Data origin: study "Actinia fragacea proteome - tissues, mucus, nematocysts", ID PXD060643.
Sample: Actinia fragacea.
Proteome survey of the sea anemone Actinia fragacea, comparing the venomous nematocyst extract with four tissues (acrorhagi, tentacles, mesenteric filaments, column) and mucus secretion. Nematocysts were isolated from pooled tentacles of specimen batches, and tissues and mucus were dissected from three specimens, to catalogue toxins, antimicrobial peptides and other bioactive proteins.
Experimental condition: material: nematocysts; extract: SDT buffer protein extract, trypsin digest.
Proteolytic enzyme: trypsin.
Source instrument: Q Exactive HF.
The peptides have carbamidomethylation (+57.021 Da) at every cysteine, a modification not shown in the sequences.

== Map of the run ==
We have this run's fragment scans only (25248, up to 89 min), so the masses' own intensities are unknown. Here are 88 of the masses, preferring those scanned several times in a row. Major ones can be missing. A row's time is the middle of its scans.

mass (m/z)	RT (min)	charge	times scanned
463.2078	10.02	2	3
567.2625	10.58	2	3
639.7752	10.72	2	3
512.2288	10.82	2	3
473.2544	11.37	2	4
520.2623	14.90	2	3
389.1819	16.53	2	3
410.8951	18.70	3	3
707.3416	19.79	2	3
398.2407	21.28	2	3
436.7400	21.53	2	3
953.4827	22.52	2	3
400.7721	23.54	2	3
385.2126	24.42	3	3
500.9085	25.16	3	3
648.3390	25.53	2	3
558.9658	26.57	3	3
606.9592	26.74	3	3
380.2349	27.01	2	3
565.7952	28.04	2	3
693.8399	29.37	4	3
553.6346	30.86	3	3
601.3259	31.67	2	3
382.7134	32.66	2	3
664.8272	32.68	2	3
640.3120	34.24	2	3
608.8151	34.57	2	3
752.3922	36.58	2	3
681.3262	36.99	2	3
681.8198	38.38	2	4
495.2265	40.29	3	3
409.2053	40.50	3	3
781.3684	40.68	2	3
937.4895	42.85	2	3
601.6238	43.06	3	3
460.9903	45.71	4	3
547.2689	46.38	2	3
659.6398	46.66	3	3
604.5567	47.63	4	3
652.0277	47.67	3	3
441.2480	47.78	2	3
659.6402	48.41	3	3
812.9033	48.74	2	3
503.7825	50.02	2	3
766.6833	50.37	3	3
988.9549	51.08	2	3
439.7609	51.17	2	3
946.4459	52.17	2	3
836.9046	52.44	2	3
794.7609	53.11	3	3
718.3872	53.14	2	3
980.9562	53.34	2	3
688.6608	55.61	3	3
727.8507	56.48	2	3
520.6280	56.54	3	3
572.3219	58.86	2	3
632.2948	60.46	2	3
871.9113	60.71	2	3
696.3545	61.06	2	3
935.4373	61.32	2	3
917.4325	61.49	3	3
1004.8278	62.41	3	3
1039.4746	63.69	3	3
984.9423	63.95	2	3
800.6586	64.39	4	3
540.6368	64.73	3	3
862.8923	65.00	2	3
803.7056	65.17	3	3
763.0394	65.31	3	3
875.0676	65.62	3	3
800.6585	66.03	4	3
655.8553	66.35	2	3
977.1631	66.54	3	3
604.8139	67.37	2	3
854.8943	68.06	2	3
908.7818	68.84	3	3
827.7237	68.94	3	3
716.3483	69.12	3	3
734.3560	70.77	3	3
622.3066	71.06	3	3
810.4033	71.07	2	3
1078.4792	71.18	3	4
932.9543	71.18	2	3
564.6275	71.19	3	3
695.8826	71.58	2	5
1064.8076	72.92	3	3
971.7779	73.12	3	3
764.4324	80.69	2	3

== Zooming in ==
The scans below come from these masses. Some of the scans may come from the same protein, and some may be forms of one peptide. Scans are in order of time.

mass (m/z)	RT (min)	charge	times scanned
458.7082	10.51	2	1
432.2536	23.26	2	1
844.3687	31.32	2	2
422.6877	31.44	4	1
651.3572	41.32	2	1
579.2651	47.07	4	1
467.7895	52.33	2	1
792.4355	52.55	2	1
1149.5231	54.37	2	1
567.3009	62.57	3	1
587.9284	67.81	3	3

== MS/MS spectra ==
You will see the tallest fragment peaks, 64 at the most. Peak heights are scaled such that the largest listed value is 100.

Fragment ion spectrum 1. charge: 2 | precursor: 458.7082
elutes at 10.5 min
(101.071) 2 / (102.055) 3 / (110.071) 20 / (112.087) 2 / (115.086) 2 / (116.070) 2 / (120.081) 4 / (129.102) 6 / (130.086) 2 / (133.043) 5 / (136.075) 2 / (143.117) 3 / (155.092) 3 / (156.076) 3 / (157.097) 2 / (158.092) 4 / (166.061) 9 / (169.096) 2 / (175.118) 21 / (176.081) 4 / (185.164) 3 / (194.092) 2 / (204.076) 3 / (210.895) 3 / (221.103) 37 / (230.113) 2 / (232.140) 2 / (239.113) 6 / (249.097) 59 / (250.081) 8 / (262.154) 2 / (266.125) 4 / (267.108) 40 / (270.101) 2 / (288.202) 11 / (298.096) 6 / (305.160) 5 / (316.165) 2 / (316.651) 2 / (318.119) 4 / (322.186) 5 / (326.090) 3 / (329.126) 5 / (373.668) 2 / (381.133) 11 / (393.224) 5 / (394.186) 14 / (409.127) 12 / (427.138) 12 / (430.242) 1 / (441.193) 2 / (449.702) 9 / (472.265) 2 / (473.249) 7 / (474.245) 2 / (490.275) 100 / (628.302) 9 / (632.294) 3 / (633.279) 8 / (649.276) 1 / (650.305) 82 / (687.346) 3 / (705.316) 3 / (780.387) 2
Annotation: 175.12 (y1 +R) | 322.19 (y2 +F) | 393.22 (y3 +A) | 490.28 (y4 +P) | 650.31 (y5 +C) | 394.19 (y6²⁺ +H) | 267.11 (b2 +EH) | 427.14 (b3 +C) | 158.09 (y1-NH3) | 305.16 (y2-NH3) | 472.27 (y4-H2O) | 473.25 (y4-NH3) | 633.28 (y5-NH3) | 249.10 (b2-H2O) | 409.13 (b3-H2O) | 102.06 (a1) | 239.11 (a2) | 449.70 (parent-H2O²⁺) | 169.10 (int PA) | 270.10 (int HC-CO) | 298.10 (int HC) | 316.17 (int PAF) | 329.13 (int CPA) | 110.07 (immonium H) | 112.09 (immonium R-NH3) | 120.08 (immonium F) | 133.04 (immonium C(cam))
Rank 1: EHCPAFR, very strong
From: Uncharacterized protein LOC116290938 (LOC116290938, A0A6P8HMQ5, Actinia tenebrosa)

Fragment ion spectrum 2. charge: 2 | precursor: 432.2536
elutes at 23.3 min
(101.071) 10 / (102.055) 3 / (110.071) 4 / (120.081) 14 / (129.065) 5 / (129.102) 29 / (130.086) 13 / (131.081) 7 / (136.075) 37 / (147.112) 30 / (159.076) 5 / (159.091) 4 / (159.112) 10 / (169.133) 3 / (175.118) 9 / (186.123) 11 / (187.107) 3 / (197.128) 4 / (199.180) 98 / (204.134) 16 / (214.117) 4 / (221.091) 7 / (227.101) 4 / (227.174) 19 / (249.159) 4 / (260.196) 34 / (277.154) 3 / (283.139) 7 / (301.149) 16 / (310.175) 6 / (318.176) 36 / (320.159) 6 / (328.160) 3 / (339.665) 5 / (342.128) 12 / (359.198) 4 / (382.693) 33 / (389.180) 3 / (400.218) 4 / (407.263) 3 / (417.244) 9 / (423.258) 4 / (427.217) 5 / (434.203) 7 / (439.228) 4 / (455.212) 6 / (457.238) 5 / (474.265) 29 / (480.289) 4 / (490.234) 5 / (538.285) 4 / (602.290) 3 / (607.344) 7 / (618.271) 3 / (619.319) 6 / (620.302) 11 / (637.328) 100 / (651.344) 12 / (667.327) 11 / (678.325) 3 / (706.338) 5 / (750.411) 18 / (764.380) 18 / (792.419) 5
Annotation: 147.11 (y1 +K) | 204.13 (y2 +G) | 318.18 (y3 +N) | 417.24 (y4 +V) | 474.27 (y5 +G) | 637.33 (y6 +Y) | 750.41 (y7 +I) | 227.17 (b2 +II) | 129.10 (y1-H2O) | 130.09 (y1-NH3) | 186.12 (y2-H2O) | 187.11 (y2-NH3) | 301.15 (y3-NH3) | 400.22 (y4-NH3) | 457.24 (y5-NH3) | 620.30 (y6-NH3) | 199.18 (a2) | 214.12 (int VN) | 221.09 (int YG) | 249.16 (int IY-CO) | 277.15 (int IY) | 320.16 (int YGV) | 328.16 (int GVNG) | 434.20 (int YGVN) | 136.08 (immonium Y)
Rank 1: IIYGVNGK, very strong
From: Uncharacterized protein LOC116290938 (LOC116290938, A0A6P8HMQ5, Actinia tenebrosa)

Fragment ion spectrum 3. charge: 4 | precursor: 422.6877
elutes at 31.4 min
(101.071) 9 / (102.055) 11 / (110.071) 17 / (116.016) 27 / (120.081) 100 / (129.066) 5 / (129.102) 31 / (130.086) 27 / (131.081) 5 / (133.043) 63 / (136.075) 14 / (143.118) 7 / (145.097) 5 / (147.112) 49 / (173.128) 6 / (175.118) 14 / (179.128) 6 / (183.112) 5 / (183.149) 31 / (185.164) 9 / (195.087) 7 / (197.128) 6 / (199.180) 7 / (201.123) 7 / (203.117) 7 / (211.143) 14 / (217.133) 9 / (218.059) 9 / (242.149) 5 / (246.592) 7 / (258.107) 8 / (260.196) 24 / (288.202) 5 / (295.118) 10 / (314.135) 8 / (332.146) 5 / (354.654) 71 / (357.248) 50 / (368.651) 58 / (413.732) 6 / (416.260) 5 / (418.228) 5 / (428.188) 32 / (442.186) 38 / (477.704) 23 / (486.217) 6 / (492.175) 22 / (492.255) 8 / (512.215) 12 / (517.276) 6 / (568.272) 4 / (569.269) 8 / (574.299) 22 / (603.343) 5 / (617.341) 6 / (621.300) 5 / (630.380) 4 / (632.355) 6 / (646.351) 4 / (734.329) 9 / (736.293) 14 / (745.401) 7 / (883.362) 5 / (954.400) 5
Annotation: 147.11 (y1 +K) | 260.20 (y2 +L) | 357.25 (y3 +P) | 179.13 (y3²⁺) | 517.28 (y4 +C) | 574.30 (y5 +G) | 734.33 (y6 +C) | 195.09 (b2 +HG) | 332.15 (b3 +H) | 492.18 (b4 +C) | 246.59 (b4²⁺) | 295.12 (b5²⁺ +P) | 736.29 (b6 +F) | 368.65 (b6²⁺) | 883.36 (b7 +F) | 442.19 (b7²⁺) | 954.40 (b8 +A) | 477.70 (b8²⁺) | 129.10 (y1-H2O) | 130.09 (y1-NH3) | 314.14 (b3-H2O) | 183.15 (int PL-CO) | 211.14 (int PL) | 218.06 (int CG) | 110.07 (immonium H) | 120.08 (immonium F) | 133.04 (immonium C(cam))
Rank 1: HGHCPFFACGCPLK, very strong
From: Uncharacterized protein LOC116290938 (LOC116290938, A0A6P8HMQ5, Actinia tenebrosa)

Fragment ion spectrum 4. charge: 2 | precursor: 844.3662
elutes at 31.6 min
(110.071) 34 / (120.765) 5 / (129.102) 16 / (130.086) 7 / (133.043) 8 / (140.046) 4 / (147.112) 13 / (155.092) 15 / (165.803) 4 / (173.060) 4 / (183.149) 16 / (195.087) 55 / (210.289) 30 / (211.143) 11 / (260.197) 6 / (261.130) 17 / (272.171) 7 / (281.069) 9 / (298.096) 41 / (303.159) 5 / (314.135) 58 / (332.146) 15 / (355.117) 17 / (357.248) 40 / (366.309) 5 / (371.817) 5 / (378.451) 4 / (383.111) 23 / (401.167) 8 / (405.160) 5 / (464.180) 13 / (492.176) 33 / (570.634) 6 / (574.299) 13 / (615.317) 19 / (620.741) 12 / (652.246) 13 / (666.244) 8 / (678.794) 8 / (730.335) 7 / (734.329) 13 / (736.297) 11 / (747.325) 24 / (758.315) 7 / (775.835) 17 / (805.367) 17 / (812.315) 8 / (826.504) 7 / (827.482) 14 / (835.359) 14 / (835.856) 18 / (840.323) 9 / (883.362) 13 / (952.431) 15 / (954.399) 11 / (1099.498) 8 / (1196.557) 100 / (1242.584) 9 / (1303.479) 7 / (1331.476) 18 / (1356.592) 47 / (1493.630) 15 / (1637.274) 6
The same neutral mass as scan 3, in a different charge state and at about the same time. Recurring here: that scan's b6, b7, b8, y1, y2, y3, y5 and y6.
Annotation: 147.11 (y1 +K) | 260.20 (y2 +L) | 357.25 (y3 +P) | 574.30 (y5 +GC) | 734.33 (y6 +C) | 805.37 (y7 +A) | 952.43 (y8 +F) | 1099.50 (y9 +F) | 1196.56 (y10 +P) | 1356.59 (y11 +C) | 678.79 (y11²⁺) | 1493.63 (y12 +H) | 747.33 (y12²⁺) | 775.84 (y13²⁺ +G) | 195.09 (b2 +HG) | 332.15 (b3 +H) | 492.18 (b4 +C) | 736.30 (b6 +PF) | 883.36 (b7 +F) | 954.40 (b8 +A) | 1331.48 (b11 +CGC) | 666.24 (b11²⁺) | 129.10 (y1-H2O) | 130.09 (y1-NH3) | 314.14 (b3-H2O) | 464.18 (a4) | 1303.48 (a11) | 835.36 (parent-H2O²⁺) | 835.86 (parent-NH3²⁺) | 183.15 (int PL-CO) | 211.14 (int PL) | 298.10 (int HC) | 355.12 (int GHC) | 405.16 (int CPF) | 110.07 (immonium H) | 133.04 (immonium C(cam))
Rank 1: HGHCPFFACGCPLK, very strong
From: Uncharacterized protein LOC116290938 (LOC116290938, A0A6P8HMQ5, Actinia tenebrosa)

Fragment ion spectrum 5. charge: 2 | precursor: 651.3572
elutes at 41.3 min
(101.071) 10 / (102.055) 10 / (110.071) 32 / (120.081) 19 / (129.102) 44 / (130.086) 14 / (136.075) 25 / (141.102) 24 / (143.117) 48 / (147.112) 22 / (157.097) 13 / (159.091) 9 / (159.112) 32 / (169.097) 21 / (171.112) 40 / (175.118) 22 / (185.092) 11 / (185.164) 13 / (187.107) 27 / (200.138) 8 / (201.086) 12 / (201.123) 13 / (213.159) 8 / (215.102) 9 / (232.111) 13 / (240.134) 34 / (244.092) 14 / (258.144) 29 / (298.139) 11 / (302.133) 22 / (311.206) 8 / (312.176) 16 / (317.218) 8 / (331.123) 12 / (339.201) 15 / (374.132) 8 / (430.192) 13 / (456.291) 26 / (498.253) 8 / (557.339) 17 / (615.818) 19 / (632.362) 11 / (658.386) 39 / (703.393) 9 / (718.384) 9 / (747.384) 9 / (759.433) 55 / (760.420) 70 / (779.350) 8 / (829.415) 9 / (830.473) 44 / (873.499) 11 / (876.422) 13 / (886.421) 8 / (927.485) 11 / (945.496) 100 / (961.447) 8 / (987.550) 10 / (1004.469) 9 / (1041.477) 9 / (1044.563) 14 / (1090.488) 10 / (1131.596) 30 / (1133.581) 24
Annotation: 175.12 (y1 +R) | 456.29 (y4 +PLA) | 557.34 (y5 +T) | 658.39 (y6 +T) | 759.43 (y7 +T) | 830.47 (y8 +A) | 945.50 (y9 +D) | 1044.56 (y10 +V) | 1131.60 (y11 +S) | 171.11 (b2 +GI) | 258.14 (b3 +S) | 927.49 (y9-H2O) | 240.13 (b3-H2O) | 339.20 (b4-H2O) | 143.12 (a2) | 159.11 (int SV-CO) | 169.10 (int SV-H2O) | 187.11 (int SV) | 201.12 (int IS) | 215.10 (int VD) | 302.13 (int SVD)
Rank 1: GISVDATTTPLAR, very strong
From: E3 ubiquitin-protein ligase parkin (LOC116296685, A0A6P8I6F2, Actinia tenebrosa)

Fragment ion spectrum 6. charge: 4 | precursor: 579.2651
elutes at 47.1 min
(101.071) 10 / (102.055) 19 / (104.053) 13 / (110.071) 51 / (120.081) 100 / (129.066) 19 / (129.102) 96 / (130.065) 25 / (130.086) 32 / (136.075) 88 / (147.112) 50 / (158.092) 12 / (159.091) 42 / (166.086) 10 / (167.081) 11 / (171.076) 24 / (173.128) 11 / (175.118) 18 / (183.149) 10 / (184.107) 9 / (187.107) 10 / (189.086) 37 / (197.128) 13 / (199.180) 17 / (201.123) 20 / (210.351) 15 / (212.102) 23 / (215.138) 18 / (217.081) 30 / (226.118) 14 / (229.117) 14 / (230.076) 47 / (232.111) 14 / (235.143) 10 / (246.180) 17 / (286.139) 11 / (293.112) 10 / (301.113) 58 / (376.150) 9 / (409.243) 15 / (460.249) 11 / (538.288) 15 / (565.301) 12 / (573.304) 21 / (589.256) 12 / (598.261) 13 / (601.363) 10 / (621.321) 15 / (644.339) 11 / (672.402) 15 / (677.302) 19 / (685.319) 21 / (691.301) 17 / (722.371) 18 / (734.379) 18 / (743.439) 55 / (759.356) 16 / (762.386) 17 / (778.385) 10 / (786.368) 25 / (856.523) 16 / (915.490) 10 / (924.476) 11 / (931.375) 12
Annotation: 147.11 (y1 +K) | 246.18 (y2 +V) | 409.24 (y3 +Y) | 538.29 (y4 +E) | 685.32 (y5 +M(ox)) | 786.37 (y6 +T) | 217.08 (b2 +TD) | 598.26 (b11²⁺) | 691.30 (b12²⁺ +W) | 129.10 (y1-H2O) | 130.09 (y1-NH3) | 621.32 (y5-CH4SO) | 722.37 (y6-CH4SO) | 589.26 (b11-H2O²⁺) | 189.09 (a2) | 102.06 (immonium E) | 104.05 (immonium M) | 110.07 (immonium H) | 120.08 (immonium F) | 136.08 (immonium Y) | 159.09 (immonium W)
Rank 1: TDGDDKPIHSEWFTM(ox)EYVK, very strong
From: Uncharacterized protein LOC116290938 (LOC116290938, A0A6P8HMQ5, Actinia tenebrosa)

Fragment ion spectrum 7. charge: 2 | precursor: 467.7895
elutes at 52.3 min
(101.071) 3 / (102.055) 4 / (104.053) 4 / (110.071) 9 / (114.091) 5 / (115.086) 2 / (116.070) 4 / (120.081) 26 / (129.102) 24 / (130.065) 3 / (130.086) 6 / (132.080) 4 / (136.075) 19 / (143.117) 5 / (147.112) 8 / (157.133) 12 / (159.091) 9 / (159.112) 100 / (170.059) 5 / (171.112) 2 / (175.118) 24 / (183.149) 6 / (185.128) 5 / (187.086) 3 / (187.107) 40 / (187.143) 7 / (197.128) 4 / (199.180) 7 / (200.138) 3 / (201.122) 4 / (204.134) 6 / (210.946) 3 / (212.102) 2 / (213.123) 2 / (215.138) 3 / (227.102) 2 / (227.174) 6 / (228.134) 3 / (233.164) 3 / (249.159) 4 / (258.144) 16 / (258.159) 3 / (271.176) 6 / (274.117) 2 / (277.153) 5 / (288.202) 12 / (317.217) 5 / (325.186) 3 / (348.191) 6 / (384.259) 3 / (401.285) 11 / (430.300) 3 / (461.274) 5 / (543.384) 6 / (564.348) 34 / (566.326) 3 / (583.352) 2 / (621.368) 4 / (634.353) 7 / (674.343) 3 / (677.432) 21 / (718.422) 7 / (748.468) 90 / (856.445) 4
Annotation: 175.12 (y1 +R) | 288.20 (y2 +I) | 401.29 (y3 +L) | 564.35 (y4 +Y) | 677.43 (y5 +L) | 748.47 (y6 +A) | 187.11 (b2 +SV) | 258.14 (b3 +A) | 271.18 (y2-NH3) | 384.26 (y3-NH3) | 159.11 (a2) | 143.12 (int VA-CO) | 157.13 (int AL-CO) | 171.11 (int VA) | 185.13 (int AL) | 199.18 (int LI-CO) | 227.17 (int LI) | 249.16 (int LY-CO) | 277.15 (int LY) | 348.19 (int ALY) | 461.27 (int ALYL) | 136.08 (immonium Y)
Rank 1: SVALYLIR, very strong
From: E3 ubiquitin-protein ligase parkin (LOC116296685, A0A6P8I6F2, Actinia tenebrosa)

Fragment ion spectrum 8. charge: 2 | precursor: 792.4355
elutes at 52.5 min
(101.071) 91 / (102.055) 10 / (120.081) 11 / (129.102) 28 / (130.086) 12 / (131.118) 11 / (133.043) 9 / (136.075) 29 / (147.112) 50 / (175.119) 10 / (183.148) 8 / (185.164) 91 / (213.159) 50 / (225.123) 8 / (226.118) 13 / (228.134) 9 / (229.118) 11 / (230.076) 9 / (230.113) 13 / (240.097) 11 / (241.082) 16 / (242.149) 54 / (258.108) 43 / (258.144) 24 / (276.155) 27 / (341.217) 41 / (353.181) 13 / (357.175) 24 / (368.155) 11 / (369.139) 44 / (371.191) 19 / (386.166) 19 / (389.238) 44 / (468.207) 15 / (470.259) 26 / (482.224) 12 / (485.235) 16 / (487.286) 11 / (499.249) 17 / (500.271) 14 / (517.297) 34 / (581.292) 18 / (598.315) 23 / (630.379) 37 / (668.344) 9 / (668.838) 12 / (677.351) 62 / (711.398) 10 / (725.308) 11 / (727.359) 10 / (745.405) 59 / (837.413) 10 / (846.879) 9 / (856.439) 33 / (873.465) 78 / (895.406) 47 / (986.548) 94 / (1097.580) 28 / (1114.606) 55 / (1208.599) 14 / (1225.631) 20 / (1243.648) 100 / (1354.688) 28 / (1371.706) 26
Annotation: 147.11 (y1 +K) | 276.16 (y2 +E) | 389.24 (y3 +L) | 517.30 (y4 +Q) | 630.38 (y5 +L) | 745.41 (y6 +D) | 873.47 (y7 +Q) | 986.55 (y8 +L) | 1114.61 (y9 +Q) | 1243.65 (y10 +E) | 1371.71 (y11 +Q) | 213.16 (b2 +VL) | 341.22 (b3 +Q) | 470.26 (b4 +E) | 598.32 (b5 +Q) | 711.40 (b6 +L) | 129.10 (y1-H2O) | 130.09 (y1-NH3) | 258.14 (y2-H2O) | 500.27 (y4-NH3) | 856.44 (y7-NH3) | 1097.58 (y9-NH3) | 1225.63 (y10-H2O) | 1354.69 (y11-NH3) | 677.35 (y11-H2O²⁺) | 581.29 (b5-NH3) | 185.16 (a2) | 229.12 (int DL) | 230.11 (int QE-CO) | 240.10 (int QE-H2O) | 242.15 (int LQ) | 258.11 (int QE) | 353.18 (int LQE-H2O) | 357.18 (int LQD) | 368.16 (int QEQ-H2O) | 371.19 (int LQE) | 386.17 (int QEQ) | 485.24 (int QLQD) | 499.25 (int LQEQ) | 101.07 (immonium Q) | 102.06 (immonium E)
Rank 1: VLQEQLQDLQLEK, very strong
From: Dynactin subunit 2-B-like (LOC116301145, A0A6P8IH23, Actinia tenebrosa)

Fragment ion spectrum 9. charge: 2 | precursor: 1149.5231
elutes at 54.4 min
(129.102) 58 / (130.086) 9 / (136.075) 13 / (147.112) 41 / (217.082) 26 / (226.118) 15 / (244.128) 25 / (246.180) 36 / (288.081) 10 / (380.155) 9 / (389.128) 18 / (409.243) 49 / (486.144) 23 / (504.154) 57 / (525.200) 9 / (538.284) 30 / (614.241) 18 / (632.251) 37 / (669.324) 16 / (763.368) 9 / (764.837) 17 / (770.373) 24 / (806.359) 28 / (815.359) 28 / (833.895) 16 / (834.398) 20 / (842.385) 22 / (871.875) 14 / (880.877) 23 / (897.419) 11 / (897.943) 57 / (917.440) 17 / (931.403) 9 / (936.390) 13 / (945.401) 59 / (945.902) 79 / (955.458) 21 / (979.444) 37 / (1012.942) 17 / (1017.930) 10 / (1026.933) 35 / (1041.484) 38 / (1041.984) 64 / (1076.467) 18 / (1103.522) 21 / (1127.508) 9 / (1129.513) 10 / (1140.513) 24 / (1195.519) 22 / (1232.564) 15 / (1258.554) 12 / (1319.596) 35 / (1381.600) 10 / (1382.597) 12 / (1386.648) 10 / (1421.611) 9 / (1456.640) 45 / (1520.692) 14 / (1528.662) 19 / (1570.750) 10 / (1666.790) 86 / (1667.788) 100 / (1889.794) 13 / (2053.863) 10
Compared with scan 6, the neutral mass is about 16.00 Da lighter. Recurring here: scan 6's b2, y1, y2, y3 and y4. Moved by the same mass: that scan's y5 to 669.32, y6 to 770.37.
Annotation: 147.11 (y1 +K) | 246.18 (y2 +V) | 409.24 (y3 +Y) | 538.28 (y4 +E) | 669.32 (y5 +M) | 770.37 (y6 +T) | 917.44 (y7 +F) | 1103.52 (y8 +W) | 1232.56 (y9 +E) | 1319.60 (y10 +S) | 1456.64 (y11 +H) | 1666.79 (y13 +PI) | 833.90 (y13²⁺) | 897.94 (y14²⁺ +K) | 955.46 (y15²⁺ +D) | 1041.48 (y17²⁺ +GD) | 217.08 (b2 +TD) | 389.13 (b4 +GD) | 504.15 (b5 +D) | 632.25 (b6 +K) | 842.39 (b8 +PI) | 979.44 (b9 +H) | 1195.52 (b11 +SE) | 1381.60 (b12 +W) | 1528.66 (b13 +F) | 764.84 (b13²⁺) | 815.36 (b14²⁺ +T) | 880.88 (b15²⁺ +M) | 1889.79 (b16 +E) | 945.40 (b16²⁺) | 1026.93 (b17²⁺ +Y) | 1076.47 (b18²⁺ +V) | 129.10 (y1-H2O) | 130.09 (y1-NH3) | 486.14 (b5-H2O) | 614.24 (b6-H2O) | 806.36 (b14-H2O²⁺) | 871.88 (b15-H2O²⁺) | 936.39 (b16-H2O²⁺) | 1017.93 (b17-H2O²⁺) | 1140.51 (parent-H2O²⁺) | 244.13 (int DK) | 288.08 (int DGD) | 525.20 (int TMEY) | 136.08 (immonium Y) | 834.40 (y13²⁺ M+1) | 945.90 (b16²⁺ M+1) | 1041.98 (y17²⁺ M+1) | 1382.60 (b12 M+1) | 1667.79 (y13 M+1)
Rank 1: TDGDDKPIHSEWFTMEYVK, very strong
From: Uncharacterized protein LOC116290938 (LOC116290938, A0A6P8HMQ5, Actinia tenebrosa)

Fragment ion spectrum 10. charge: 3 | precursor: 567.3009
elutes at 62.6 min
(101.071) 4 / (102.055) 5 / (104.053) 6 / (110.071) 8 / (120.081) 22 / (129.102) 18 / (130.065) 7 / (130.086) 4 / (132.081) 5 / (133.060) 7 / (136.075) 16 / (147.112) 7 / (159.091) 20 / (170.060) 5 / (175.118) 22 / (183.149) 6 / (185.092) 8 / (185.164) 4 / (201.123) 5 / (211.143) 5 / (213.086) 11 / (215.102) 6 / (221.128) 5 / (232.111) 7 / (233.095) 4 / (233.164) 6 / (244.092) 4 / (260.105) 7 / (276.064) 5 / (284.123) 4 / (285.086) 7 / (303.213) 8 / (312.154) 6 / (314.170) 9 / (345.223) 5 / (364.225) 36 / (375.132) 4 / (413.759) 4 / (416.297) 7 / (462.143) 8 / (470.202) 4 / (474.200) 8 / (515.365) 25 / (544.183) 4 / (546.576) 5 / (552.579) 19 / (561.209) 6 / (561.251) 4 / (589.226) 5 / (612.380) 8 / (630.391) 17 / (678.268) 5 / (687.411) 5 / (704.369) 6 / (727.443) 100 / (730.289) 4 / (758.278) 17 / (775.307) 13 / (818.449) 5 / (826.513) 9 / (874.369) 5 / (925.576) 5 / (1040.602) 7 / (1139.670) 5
Annotation: 175.12 (y1 +R) | 303.21 (y2 +K) | 416.30 (y3 +I) | 515.37 (y4 +V) | 630.39 (y5 +D) | 727.44 (y6 +P) | 364.23 (y6²⁺) | 826.51 (y7 +V) | 413.76 (y7²⁺) | 925.58 (y8 +V) | 1040.60 (y9 +D) | 1139.67 (y10 +V) | 462.14 (b3 +WDC) | 561.21 (b4 +V) | 775.31 (b6 +VD) | 874.37 (b7 +V) | 612.38 (y5-H2O) | 185.09 (int PD-CO) | 213.09 (int PD) | 215.10 (int VD) | 232.11 (int CV-CO) | 260.11 (int CV) | 276.06 (int DC) | 312.15 (int VPD) | 314.17 (int VVD) | 375.13 (int DCV) | 474.20 (int DCVV) | 159.09 (immonium W)
Rank 1: WDCVVDVVPDVIKR, very strong
From: Dynactin subunit 2-B-like (LOC116301145, A0A6P8IH23, Actinia tenebrosa)

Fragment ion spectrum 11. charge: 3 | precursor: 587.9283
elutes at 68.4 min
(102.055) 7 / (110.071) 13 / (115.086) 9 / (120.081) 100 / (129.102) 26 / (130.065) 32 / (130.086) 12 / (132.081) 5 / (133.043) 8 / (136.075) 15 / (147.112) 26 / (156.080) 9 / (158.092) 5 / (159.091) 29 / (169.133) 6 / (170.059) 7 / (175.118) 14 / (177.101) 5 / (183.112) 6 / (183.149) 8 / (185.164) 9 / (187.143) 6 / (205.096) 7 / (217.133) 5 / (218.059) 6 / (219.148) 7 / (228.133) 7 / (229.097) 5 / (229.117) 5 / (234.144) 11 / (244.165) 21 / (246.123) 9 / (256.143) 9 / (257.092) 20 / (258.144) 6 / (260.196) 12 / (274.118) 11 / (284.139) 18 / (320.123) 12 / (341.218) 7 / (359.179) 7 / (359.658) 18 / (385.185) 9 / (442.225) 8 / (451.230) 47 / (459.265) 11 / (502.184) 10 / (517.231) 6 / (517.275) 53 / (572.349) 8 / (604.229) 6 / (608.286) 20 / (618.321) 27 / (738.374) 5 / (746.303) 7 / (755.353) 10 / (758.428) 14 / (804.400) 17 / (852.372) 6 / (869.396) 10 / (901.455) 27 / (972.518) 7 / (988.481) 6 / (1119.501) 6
Annotation: 147.11 (y1 +K) | 260.20 (y2 +L) | 608.29 (y5 +GCM) | 755.35 (y6 +F) | 869.40 (y7 +N) | 205.10 (b2 +FG) | 502.18 (b4 +HC) | 746.30 (b6 +PF) | 129.10 (y1-H2O) | 130.09 (y1-NH3) | 852.37 (y7-NH3) | 177.10 (a2) | 110.07 (immonium H) | 120.08 (immonium F) | 133.04 (immonium C(cam))
Rank 1: FGHCPFFNFGCMLK, very strong
From: Uncharacterized protein LOC116290938 (LOC116290938, A0A6P8HMQ5, Actinia tenebrosa)

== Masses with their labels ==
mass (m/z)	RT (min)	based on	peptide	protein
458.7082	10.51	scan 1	EHCPAFR	Uncharacterized protein LOC116290938 (A0A6P8HMQ5)
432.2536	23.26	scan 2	IIYGVNGK	Uncharacterized protein LOC116290938 (A0A6P8HMQ5)
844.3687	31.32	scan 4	HGHCPFFACGCPLK	Uncharacterized protein LOC116290938 (A0A6P8HMQ5)
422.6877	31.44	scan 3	HGHCPFFACGCPLK	Uncharacterized protein LOC116290938 (A0A6P8HMQ5)
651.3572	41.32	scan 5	GISVDATTTPLAR	E3 ubiquitin-protein ligase parkin (A0A6P8I6F2)
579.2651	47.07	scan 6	TDGDDKPIHSEWFTM(ox)EYVK	Uncharacterized protein LOC116290938 (A0A6P8HMQ5)
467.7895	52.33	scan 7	SVALYLIR	E3 ubiquitin-protein ligase parkin (A0A6P8I6F2)
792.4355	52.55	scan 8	VLQEQLQDLQLEK	Dynactin subunit 2-B-like (A0A6P8IH23)
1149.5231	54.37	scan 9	TDGDDKPIHSEWFTMEYVK	Uncharacterized protein LOC116290938 (A0A6P8HMQ5)
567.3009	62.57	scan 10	WDCVVDVVPDVIKR	Dynactin subunit 2-B-like (A0A6P8IH23)
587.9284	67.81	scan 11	FGHCPFFNFGCMLK	Uncharacterized protein LOC116290938 (A0A6P8HMQ5)

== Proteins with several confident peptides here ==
- Scans 1, 2, 3, 4, 6, 9 and 11: 5 peptides of Uncharacterized protein LOC116290938 (LOC116290938, A0A6P8HMQ5, Actinia tenebrosa). These scans cover residues 319-358, 418-425 and 542-555 of its 676 residues.
- Scans 5 and 7: 2 peptides of E3 ubiquitin-protein ligase parkin (LOC116296685, A0A6P8I6F2, Actinia tenebrosa). These scans cover residues 80-92 and 199-206 of its 450 residues.
- Scans 8 and 10: 2 peptides of Dynactin subunit 2-B-like (LOC116301145, A0A6P8IH23, Actinia tenebrosa). These scans cover residues 145-157 and 318-331 of its 405 residues.